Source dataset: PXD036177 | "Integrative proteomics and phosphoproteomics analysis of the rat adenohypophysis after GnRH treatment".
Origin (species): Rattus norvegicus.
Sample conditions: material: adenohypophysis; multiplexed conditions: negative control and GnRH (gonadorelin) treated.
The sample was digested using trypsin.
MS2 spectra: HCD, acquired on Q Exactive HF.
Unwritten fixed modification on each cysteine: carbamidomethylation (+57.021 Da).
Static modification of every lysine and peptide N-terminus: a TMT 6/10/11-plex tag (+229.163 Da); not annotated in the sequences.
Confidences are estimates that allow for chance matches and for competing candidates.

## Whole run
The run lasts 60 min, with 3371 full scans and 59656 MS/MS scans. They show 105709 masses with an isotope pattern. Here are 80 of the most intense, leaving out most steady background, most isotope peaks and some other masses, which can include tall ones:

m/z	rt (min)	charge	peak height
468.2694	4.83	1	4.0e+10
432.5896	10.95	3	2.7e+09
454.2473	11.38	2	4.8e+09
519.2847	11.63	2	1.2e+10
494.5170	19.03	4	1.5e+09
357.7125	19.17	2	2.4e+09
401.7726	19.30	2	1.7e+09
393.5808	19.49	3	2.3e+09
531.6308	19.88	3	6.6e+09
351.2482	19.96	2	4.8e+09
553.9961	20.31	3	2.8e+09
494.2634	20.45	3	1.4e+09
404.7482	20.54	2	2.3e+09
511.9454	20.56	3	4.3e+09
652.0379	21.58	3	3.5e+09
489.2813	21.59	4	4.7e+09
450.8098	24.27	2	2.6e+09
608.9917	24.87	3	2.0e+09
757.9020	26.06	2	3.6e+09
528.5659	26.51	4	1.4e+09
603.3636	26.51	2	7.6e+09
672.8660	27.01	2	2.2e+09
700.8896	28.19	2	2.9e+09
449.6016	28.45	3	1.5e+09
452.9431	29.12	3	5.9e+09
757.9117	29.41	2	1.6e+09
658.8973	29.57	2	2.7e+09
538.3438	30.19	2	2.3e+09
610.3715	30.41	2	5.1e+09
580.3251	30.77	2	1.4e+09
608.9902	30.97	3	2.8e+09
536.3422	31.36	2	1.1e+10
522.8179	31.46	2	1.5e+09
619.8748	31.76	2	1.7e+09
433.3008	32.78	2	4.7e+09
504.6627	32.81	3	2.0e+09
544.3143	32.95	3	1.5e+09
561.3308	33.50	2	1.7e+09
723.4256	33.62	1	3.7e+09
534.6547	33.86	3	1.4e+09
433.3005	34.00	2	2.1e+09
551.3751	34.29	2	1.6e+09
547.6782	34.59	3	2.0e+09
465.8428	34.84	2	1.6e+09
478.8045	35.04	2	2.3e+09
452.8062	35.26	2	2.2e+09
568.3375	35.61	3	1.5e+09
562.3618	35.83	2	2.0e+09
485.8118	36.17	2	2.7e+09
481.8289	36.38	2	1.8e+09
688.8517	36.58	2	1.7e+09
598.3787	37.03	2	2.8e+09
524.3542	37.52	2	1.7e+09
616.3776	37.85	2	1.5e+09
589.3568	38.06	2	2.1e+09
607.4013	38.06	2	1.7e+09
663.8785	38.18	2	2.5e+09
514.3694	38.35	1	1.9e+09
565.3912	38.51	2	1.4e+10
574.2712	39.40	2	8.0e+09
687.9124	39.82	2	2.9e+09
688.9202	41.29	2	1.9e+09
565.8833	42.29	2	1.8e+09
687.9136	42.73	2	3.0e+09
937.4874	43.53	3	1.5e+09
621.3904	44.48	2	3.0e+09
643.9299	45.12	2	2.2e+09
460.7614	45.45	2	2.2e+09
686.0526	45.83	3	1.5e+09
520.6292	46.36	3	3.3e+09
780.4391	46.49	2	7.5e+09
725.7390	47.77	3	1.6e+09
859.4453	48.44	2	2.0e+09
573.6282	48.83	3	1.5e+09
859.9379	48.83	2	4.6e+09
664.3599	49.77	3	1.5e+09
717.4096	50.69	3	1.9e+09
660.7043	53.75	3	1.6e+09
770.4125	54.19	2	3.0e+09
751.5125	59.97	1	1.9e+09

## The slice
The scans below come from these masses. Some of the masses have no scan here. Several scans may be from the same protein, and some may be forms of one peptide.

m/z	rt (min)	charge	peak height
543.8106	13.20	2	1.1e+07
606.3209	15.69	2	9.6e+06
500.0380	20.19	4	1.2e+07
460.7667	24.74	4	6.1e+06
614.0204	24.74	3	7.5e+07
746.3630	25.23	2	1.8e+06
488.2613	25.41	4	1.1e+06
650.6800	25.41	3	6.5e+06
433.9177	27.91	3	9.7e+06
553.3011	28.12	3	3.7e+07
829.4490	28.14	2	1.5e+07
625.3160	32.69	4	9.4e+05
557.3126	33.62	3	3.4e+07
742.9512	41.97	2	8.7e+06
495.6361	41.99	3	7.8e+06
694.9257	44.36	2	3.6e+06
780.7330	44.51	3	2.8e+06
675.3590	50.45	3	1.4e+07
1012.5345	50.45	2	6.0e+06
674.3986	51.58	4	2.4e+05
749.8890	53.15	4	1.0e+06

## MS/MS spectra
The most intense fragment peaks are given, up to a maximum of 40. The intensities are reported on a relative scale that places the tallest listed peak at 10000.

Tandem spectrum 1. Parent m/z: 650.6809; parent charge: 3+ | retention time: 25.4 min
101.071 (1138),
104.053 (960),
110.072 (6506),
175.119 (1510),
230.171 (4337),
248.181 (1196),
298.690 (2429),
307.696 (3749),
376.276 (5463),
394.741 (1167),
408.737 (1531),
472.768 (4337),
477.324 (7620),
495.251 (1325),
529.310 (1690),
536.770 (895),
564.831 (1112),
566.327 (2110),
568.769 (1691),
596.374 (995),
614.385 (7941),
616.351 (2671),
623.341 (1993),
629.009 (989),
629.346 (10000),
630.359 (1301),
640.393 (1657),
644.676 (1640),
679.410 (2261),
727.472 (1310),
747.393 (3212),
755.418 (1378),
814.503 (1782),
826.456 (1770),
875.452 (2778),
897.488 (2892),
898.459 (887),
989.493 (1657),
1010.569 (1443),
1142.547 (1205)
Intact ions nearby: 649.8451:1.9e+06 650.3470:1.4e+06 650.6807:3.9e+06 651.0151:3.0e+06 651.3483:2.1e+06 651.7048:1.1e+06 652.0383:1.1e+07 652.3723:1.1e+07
Explained peaks: 101.07 -> immonium Q, 104.05 -> immonium M, 110.07 -> immonium H, 230.17 -> intact tag, 298.69 -> y3-H2O++, 307.70 -> y3++, 376.28 -> y1, 477.32 -> y2, 596.37 -> y3-H2O, 614.39 -> y3, 616.35 -> b4, 629.35 -> p-CH4SO+++, 644.68 -> p-H2O+++, 727.47 -> y4, 747.39 -> b5, 814.50 -> y5, 875.45 -> b6, 989.49 -> b7
Best candidate: LESGMQNM[+15.9949]SIHTK
Confidence: 99%
Source protein: Keratin, type II cytoskeletal 8 (Krt8, Q10758) (or a close relative)

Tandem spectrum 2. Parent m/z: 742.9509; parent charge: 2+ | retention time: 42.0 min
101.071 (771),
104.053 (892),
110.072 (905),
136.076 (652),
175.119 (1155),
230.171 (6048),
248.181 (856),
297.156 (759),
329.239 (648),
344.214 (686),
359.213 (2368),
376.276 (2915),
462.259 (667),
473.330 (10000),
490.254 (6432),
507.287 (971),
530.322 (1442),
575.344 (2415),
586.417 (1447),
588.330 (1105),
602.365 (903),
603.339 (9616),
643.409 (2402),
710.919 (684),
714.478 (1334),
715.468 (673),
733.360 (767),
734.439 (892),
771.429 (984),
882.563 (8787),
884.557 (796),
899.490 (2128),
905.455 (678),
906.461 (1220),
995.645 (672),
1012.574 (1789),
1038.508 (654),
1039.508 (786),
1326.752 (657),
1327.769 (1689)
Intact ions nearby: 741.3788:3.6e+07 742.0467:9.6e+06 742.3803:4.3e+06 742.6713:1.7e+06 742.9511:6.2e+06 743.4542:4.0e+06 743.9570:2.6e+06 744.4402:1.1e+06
Explained peaks: 101.07 -> immonium Q, 104.05 -> immonium M, 230.17 -> intact tag, 297.16 -> int PAQ, 359.21 -> b1, 376.28 -> y1, 462.26 -> a2, 473.33 -> y2, 490.25 -> b2, 575.34 -> a3, 586.42 -> y3, 603.34 -> b3, 714.48 -> y4, 734.44 -> p-NH3++, 771.43 -> b5, 882.56 -> y6, 899.49 -> b6, 995.65 -> y7, 1012.57 -> b7
Best candidate: EMIPAQLPK
Confidence: 99%
Source protein: 2-hydroxyacyl-CoA lyase 2 (Ilvbl, A6K931)

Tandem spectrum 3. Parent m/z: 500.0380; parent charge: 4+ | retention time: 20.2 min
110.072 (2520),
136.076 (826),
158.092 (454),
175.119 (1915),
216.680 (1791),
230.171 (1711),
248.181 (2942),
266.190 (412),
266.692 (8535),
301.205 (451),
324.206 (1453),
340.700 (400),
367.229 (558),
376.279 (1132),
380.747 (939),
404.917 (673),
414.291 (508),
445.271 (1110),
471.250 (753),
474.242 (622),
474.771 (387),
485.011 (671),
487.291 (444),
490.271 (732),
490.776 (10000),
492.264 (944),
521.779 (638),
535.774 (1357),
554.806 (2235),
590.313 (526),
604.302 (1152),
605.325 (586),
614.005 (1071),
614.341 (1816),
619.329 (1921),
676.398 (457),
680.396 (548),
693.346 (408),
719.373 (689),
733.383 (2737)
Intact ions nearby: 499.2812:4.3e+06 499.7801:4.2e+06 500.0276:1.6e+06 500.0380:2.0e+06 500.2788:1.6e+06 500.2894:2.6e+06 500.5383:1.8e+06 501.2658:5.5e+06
Explained peaks: 136.08 -> immonium Y, 158.09 -> y1-NH3, 175.12 -> y1, 230.17 -> intact tag, 266.69 -> y2++, 324.21 -> y3++, 380.75 -> y4++, 445.27 -> y5++, 554.81 -> b5++, 619.33 -> b6++, 733.38 -> b8++
Best candidate: NKYEDEIN[+0.9840]KR
Confidence: 99%
Source protein: Keratin, type II cytoskeletal 8 (Krt8, Q10758) (or a close relative)

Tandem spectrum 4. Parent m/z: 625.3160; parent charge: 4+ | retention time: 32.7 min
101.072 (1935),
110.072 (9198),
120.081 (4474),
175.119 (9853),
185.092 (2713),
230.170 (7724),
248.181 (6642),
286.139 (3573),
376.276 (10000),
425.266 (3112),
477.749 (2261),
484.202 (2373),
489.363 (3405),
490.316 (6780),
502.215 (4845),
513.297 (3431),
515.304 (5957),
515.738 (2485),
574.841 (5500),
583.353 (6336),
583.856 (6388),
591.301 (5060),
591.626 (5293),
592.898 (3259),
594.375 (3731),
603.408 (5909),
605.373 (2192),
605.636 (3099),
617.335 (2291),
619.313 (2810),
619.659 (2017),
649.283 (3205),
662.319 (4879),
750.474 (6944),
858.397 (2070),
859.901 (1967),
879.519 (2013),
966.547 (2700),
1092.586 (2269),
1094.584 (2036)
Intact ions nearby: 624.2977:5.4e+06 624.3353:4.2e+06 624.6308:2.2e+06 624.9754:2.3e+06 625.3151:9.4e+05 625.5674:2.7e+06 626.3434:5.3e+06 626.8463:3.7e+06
Explained peaks: no assignments
Best candidate: no peptide assigned

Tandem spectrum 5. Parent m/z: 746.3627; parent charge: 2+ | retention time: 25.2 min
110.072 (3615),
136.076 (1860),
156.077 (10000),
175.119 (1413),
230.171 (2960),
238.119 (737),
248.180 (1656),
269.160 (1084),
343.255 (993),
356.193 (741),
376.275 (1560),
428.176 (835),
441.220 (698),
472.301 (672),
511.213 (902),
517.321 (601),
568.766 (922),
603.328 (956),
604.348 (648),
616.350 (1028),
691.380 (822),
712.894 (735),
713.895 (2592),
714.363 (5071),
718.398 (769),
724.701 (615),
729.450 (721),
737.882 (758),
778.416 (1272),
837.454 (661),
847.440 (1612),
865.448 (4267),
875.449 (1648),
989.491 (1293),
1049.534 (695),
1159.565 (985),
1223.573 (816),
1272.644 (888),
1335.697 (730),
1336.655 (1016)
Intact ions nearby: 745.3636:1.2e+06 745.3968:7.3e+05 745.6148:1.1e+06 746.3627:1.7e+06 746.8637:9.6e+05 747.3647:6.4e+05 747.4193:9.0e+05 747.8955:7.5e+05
Compared with scan 1, this peptide measures about 458.31 Da lighter. The peaks in common include scan 1's b4, b6 and b7. Moved by the same mass: scan 1's y3 to 156.08 (y1 here), y4 to 269.16 (y2 here), y5 to 356.19 (y3 here).
Explained peaks: 110.07 -> immonium H, 156.08 -> y1, 230.17 -> intact tag, 269.16 -> y2, 343.26 -> b1, 356.19 -> y3, 472.30 -> b2, 616.35 -> b4, 714.36 -> p-CH4SO++, 875.45 -> b6, 989.49 -> b7, 1159.57 -> b9-CH4SO, 1223.57 -> b9, 1272.64 -> b10-CH4SO, 1336.66 -> b10
Best candidate: LESGMQNM[+15.9949]SIH
Confidence: 99%
Source protein: Keratin, type II cytoskeletal 8 (Krt8, Q10758) (or a close relative)

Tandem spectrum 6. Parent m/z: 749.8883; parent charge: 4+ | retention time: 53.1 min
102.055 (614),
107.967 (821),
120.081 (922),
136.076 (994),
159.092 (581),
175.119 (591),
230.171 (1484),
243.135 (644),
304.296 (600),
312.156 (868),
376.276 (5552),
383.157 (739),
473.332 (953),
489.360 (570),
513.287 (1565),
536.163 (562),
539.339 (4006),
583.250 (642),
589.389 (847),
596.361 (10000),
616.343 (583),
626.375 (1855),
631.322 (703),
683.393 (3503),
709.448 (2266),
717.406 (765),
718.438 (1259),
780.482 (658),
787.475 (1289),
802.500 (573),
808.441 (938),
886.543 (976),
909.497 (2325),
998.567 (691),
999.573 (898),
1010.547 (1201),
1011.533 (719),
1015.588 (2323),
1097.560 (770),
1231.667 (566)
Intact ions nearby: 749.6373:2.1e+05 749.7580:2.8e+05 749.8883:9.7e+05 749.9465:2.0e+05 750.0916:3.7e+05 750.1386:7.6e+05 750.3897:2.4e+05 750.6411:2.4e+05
Explained peaks: 102.06 -> immonium E, 136.08 -> immonium Y, 230.17 -> intact tag, 243.14 -> int EL, 376.28 -> y1, 513.29 -> b3, 539.34 -> y2, 596.36 -> y3, 626.38 -> b4, 683.39 -> b5, 709.45 -> y4, 717.41 -> y11-NH3++, 780.48 -> y5, 909.50 -> b7, 1097.56 -> b9
Best candidate: GPELGPETSM[+15.9949]EGDVLDTLEALGYK as its M+1 isotope
Confidence: 90%
Source protein: Family with sequence similarity 98, member B (Fam98b, D4AE02)

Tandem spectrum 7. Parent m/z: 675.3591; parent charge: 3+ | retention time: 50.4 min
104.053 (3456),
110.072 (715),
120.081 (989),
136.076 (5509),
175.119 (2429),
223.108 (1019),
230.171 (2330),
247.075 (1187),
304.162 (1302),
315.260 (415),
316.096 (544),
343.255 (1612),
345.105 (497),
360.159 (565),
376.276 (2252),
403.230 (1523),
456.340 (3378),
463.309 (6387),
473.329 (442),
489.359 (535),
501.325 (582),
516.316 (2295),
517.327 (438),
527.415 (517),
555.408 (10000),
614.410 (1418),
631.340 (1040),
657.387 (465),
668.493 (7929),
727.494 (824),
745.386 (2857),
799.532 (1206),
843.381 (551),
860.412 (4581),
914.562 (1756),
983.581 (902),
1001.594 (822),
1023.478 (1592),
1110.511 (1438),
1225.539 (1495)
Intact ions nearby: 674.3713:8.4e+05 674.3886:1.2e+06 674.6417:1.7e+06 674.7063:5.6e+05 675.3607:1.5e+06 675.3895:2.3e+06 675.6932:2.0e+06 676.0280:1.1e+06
Explained peaks: 104.05 -> immonium M, 136.08 -> immonium Y, 175.12 -> y1, 230.17 -> intact tag, 247.08 -> int MD, 304.16 -> y2, 315.26 -> a1, 343.26 -> b1, 345.11 -> int DND, 360.16 -> int IMD, 403.23 -> y3, 456.34 -> b2, 516.32 -> y4, 527.42 -> a3, 555.41 -> b3, 631.34 -> y5, 668.49 -> b4, 745.39 -> y6, 799.53 -> b5, 843.38 -> y7-NH3, 860.41 -> y7, 914.56 -> b6, 983.58 -> b7-H2O, 1001.59 -> b7, 1023.48 -> y8, 1110.51 -> y9, 1225.54 -> y10
Best candidate: IIVIMDSYDNDLVER
Confidence: 99%
Source protein: Long-chain-fatty-acid--CoA ligase 1 (Acsl1, P18163)

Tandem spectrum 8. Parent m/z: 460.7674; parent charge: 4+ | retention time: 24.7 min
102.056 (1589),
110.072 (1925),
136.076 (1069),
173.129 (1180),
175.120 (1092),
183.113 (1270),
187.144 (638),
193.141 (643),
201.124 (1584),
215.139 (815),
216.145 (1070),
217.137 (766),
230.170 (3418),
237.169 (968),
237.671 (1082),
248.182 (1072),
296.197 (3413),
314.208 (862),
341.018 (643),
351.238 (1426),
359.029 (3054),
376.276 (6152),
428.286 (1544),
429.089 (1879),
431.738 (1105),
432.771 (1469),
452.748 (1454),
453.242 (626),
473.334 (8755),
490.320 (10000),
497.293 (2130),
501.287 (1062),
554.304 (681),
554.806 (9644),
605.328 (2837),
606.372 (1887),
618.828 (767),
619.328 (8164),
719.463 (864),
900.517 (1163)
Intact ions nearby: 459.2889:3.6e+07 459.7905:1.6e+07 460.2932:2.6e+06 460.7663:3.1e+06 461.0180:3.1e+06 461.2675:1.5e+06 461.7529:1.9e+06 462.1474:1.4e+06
Explained peaks: 102.06 -> immonium E, 136.08 -> immonium Y, 230.17 -> intact tag, 351.24 -> b2++, 376.28 -> y1, 432.77 -> b3++, 490.32 -> y2, 497.29 -> b4++, 554.81 -> b5++, 619.33 -> b6++
Best candidate: NKYEDEINK
Confidence: 99%
Source protein: Keratin, type II cytoskeletal 8 (Krt8, Q10758) (or a close relative)

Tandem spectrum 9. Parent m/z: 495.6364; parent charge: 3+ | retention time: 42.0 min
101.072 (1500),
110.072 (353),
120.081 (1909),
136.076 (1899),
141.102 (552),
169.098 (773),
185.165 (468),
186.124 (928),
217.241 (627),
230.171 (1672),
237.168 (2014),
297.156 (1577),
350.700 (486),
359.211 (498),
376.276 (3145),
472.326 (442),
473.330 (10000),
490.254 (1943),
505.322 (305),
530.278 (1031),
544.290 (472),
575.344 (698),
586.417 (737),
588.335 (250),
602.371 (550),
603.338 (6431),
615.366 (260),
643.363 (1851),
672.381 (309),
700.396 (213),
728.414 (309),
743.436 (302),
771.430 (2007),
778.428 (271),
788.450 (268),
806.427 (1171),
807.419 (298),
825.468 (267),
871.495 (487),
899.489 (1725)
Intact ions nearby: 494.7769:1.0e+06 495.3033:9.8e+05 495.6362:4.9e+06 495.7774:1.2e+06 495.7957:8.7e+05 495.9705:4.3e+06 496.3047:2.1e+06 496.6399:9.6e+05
The same neutral mass as scan 2, at another charge and at about the same time. The peaks in common include scan 2's b1, b2, b3, b5, b6, y1, y2 and y3.
Explained peaks: 101.07 -> immonium Q, 141.10 -> int PA-CO, 169.10 -> int PA, 230.17 -> intact tag, 237.17 -> y2++, 297.16 -> int PAQ, 359.21 -> b1, 376.28 -> y1, 473.33 -> y2, 490.25 -> b2, 575.34 -> a3, 586.42 -> y3, 603.34 -> b3, 700.40 -> b4, 743.44 -> a5, 771.43 -> b5, 871.50 -> a6, 899.49 -> b6
Best candidate: EMIPAQLPK
Confidence: 99%
Source protein: 2-hydroxyacyl-CoA lyase 2 (Ilvbl, A6K931)

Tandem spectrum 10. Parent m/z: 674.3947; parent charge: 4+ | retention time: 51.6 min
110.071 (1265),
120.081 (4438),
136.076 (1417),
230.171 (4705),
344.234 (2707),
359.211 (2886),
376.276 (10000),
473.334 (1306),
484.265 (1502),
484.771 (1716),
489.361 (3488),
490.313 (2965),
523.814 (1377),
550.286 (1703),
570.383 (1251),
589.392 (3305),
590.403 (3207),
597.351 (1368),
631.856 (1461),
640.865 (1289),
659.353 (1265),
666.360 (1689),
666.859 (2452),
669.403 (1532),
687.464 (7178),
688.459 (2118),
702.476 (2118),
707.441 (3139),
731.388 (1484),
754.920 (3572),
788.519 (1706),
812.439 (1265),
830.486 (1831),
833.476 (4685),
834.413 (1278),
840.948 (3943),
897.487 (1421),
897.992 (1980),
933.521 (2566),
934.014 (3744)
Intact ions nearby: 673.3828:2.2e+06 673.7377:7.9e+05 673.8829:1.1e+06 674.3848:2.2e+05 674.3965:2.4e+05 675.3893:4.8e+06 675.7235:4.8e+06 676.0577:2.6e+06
Explained peaks: 110.07 -> immonium H, 120.08 -> immonium F, 230.17 -> intact tag, 344.23 -> y4++, 376.28 -> y1, 489.36 -> y2, 523.81 -> b8++, 570.38 -> b4, 590.40 -> y3, 597.35 -> b9++, 631.86 -> b10-H2O++, 640.87 -> b10++, 687.46 -> y4, 707.44 -> b5, 754.92 -> b12++, 788.52 -> y5, 812.44 -> b13++, 840.95 -> b14++, 897.49 -> b15++, 897.99 -> b15++ M+1
Best candidate: GIAVHPELFSIDN[+0.9840]GLLTPTLK
Confidence: 98%
Source protein: Long-chain-fatty-acid--CoA ligase 1 (Acsl1, P18163)

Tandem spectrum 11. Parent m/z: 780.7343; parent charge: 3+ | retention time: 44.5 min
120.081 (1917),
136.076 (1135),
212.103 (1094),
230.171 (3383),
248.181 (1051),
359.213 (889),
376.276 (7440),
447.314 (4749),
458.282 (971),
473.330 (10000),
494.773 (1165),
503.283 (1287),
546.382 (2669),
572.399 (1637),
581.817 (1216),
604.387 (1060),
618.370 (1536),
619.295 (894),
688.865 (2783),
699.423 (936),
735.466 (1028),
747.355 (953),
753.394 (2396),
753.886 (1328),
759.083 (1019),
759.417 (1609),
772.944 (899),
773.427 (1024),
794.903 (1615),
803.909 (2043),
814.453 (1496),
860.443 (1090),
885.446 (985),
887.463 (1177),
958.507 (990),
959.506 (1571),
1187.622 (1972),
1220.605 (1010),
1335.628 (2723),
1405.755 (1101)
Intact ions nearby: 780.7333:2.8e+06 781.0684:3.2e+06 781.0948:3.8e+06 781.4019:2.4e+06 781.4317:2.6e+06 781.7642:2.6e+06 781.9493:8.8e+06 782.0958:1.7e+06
Explained peaks: 120.08 -> immonium F, 230.17 -> intact tag, 376.28 -> y1, 447.31 -> y2, 458.28 -> b2, 494.77 -> y7-NH3++, 503.28 -> y7++, 546.38 -> y3, 699.42 -> b4, 814.45 -> b5, 958.51 -> b7, 1220.61 -> b9, 1335.63 -> b10
Best candidate: LDQLDGSFDDPNTM[+15.9949]VAK
Confidence: 99%
Source protein: Hook microtubule-tethering protein 1 (Hook1, A0ABK0LH30)

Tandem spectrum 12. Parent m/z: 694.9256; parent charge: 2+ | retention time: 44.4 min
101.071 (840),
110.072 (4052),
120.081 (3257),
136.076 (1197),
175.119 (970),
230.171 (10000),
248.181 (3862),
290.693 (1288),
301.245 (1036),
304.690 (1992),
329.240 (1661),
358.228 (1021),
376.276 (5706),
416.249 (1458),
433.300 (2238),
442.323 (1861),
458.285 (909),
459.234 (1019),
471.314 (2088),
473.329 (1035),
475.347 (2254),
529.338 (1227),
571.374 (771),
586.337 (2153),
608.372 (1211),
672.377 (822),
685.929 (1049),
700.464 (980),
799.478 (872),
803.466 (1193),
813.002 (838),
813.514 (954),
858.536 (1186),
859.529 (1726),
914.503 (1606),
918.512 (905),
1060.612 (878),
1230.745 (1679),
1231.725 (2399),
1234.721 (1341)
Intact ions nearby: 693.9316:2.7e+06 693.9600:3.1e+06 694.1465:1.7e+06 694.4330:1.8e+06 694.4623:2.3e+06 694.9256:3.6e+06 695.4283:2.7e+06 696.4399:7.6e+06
Explained peaks: 230.17 -> intact tag, 301.25 -> a1, 329.24 -> b1, 376.28 -> y1, 458.29 -> b2, 475.35 -> y2, 685.93 -> p-H2O++, 914.50 -> b6, 1060.61 -> y7
Best candidate: VEVEVEVK
Confidence: 55%
Other possibilities: another sequence or form (prob. 45%)

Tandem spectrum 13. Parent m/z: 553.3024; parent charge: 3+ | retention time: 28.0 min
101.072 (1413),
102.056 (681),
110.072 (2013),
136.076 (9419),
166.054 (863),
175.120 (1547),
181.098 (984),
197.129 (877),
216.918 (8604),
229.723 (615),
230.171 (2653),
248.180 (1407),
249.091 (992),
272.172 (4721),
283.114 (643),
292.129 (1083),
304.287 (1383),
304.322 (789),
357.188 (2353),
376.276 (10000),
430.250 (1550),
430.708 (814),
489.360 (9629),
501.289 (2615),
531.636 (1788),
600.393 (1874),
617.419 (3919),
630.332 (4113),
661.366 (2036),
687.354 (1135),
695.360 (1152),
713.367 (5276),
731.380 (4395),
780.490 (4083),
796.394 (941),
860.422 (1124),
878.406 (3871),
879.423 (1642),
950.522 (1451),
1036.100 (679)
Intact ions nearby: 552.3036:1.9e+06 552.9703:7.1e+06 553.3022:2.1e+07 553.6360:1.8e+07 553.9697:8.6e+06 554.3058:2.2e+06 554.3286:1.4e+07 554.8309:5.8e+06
Explained peaks: 101.07 -> immonium Q, 102.06 -> immonium E, 136.08 -> immonium Y, 230.17 -> intact tag, 249.09 -> int TM[+15.9949], 292.13 -> int YQ, 376.28 -> y1, 430.25 -> b2, 489.36 -> y2, 501.29 -> b3, 600.39 -> y3-NH3, 617.42 -> y3, 630.33 -> b4, 713.37 -> b5-H2O, 731.38 -> b5, 780.49 -> y4, 878.41 -> b6
Best candidate: AEAETM[+15.9949]YQIK
Confidence: 99%
Source protein: Keratin, type II cytoskeletal 8 (Krt8, Q10758) (or a close relative)

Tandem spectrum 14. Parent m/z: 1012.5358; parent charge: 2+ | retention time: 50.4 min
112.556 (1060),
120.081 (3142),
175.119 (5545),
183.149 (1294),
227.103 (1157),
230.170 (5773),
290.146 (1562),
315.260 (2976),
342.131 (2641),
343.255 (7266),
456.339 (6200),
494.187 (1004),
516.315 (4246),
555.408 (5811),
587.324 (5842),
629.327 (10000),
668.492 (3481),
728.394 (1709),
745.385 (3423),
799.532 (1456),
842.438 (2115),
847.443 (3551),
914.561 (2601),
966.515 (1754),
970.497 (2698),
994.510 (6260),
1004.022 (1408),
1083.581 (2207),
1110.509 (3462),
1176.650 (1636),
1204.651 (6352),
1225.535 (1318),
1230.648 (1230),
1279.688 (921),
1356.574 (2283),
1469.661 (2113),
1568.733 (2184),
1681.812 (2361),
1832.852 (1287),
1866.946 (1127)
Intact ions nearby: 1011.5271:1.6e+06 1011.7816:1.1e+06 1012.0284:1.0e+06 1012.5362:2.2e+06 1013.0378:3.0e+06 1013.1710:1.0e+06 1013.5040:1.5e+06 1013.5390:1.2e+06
The same neutral mass as scan 7, at another charge and at about the same time. The peaks in common include that scan's b4, b5, b6, y1, y4, y6, y9 and y10.
Explained peaks: 175.12 -> y1, 230.17 -> intact tag, 315.26 -> a1, 343.26 -> b1, 456.34 -> b2, 516.32 -> y4, 555.41 -> b3, 668.49 -> b4, 745.39 -> y6, 799.53 -> b5, 914.56 -> b6, 1004.02 -> p-NH3++, 1110.51 -> y9, 1225.54 -> y10, 1279.69 -> b9, 1356.57 -> y11, 1469.66 -> y12, 1568.73 -> y13, 1681.81 -> y14
Best candidate: IIVIMDSYDNDLVER
Confidence: 99%
Source protein: Long-chain-fatty-acid--CoA ligase 1 (Acsl1, P18163)

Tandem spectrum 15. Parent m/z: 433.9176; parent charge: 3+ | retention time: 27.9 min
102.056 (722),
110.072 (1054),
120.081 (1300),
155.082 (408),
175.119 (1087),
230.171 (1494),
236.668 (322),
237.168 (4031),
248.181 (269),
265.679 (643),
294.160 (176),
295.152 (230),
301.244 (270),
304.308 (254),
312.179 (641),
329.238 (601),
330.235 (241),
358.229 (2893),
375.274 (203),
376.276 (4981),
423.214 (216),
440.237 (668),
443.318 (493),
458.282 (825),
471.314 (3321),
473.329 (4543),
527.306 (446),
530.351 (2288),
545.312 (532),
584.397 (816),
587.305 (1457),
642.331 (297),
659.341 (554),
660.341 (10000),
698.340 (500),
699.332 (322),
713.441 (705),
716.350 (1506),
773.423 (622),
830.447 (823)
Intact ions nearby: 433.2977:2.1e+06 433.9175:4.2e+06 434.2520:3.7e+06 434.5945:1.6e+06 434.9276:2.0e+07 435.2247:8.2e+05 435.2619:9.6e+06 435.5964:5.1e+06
Explained peaks: 102.06 -> immonium E, 110.07 -> immonium H, 120.08 -> immonium F, 175.12 -> y1, 230.17 -> intact tag, 294.16 -> y4++, 295.15 -> y2-NH3, 312.18 -> y2, 330.24 -> a1, 358.23 -> b1, 423.21 -> y3-NH3, 440.24 -> y3, 443.32 -> a2, 471.31 -> b2, 584.40 -> b3, 587.31 -> y4, 698.34 -> y5-H2O, 713.44 -> b4, 716.35 -> y5
Best candidate: QLIEFQHR
Confidence: 99%
Source protein: Hook microtubule-tethering protein 1 (Hook1, A0ABK0LH30)

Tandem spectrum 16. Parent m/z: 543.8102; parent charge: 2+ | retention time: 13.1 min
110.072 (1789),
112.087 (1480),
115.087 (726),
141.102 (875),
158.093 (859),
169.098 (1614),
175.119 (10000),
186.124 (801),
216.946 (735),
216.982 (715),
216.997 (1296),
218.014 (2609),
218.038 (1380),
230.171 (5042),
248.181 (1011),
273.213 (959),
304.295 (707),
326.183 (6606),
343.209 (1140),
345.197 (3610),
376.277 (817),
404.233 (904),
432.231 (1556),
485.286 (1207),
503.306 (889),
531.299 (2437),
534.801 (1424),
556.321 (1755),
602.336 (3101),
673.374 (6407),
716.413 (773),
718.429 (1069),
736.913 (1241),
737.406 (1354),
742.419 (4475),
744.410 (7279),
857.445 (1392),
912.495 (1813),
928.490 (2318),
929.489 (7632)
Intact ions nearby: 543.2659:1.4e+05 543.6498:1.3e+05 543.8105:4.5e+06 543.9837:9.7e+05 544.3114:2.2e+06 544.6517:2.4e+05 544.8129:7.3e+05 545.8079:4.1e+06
Explained peaks: 112.09 -> immonium R-NH3, 141.10 -> int AP-CO, 158.09 -> y1-NH3, 169.10 -> int AP, 175.12 -> y1, 230.17 -> intact tag, 326.18 -> y3-NH3, 343.21 -> y3, 345.20 -> b1, 404.23 -> a2, 432.23 -> b2, 485.29 -> y5, 503.31 -> a3, 531.30 -> b3, 534.80 -> p-H2O++, 556.32 -> y6, 602.34 -> b4, 673.37 -> b5, 716.41 -> a6, 742.42 -> y8, 744.41 -> b6, 912.50 -> b8
Best candidate: DSVAAAPAR
Confidence: 99%
Source protein: Hook microtubule-tethering protein 1 (Hook1, A0ABK0LH30)

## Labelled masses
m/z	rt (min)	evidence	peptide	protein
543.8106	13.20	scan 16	DSVAAAPAR	Hook1
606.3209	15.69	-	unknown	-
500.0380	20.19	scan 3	NKYEDEIN[+0.9840]KR	Krt8 (or a close relative)
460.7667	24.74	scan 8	NKYEDEINK	Krt8 (or a close relative)
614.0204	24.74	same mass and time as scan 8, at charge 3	NKYEDEINK	Krt8 (or a close relative)
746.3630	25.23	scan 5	LESGMQNM[+15.9949]SIH	Krt8 (or a close relative)
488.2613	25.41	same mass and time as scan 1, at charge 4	LESGMQNM[+15.9949]SIHTK	Krt8 (or a close relative)
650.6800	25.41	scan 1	LESGMQNM[+15.9949]SIHTK	Krt8 (or a close relative)
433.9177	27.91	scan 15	QLIEFQHR	Hook1
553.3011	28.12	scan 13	AEAETM[+15.9949]YQIK	Krt8 (or a close relative)
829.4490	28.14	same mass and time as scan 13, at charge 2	AEAETM[+15.9949]YQIK	Krt8 (or a close relative)
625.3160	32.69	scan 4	unknown	-
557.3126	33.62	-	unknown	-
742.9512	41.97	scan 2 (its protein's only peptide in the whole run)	EMIPAQLPK	Ilvbl (rests on one peptide)
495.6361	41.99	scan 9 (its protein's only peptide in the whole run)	EMIPAQLPK	Ilvbl (rests on one peptide)
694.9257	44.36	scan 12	VEVEVEVK (uncertain)	-
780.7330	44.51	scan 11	LDQLDGSFDDPNTM[+15.9949]VAK	Hook1
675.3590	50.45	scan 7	IIVIMDSYDNDLVER	Acsl1
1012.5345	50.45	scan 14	IIVIMDSYDNDLVER	Acsl1
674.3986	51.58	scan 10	GIAVHPELFSIDN[+0.9840]GLLTPTLK	Acsl1
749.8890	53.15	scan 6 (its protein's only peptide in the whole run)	GPELGPETSM[+15.9949]EGDVLDTLEALGYK as its M+1 isotope	Fam98b (rests on one peptide)

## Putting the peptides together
- Scans 1, 3, 5, 8 and 13: 5 peptides of Keratin, type II cytoskeletal 8 (Krt8, Q10758). These scans cover residues 177-186, 276-285 and 402-414 of its 483 residues. 2 of the peptides could also come from a close relative.
- Scans 7, 10 and 14: 2 peptides of Long-chain-fatty-acid--CoA ligase 1 (Acsl1, P18163). These scans cover residues 224-238 and 656-676 of its 699 residues.
- Scans 11, 15 and 16: 3 peptides of Hook microtubule-tethering protein 1 (Hook1, A0ABK0LH30). These scans cover residues 234-250, 286-293 and 699-707 of its 733 residues.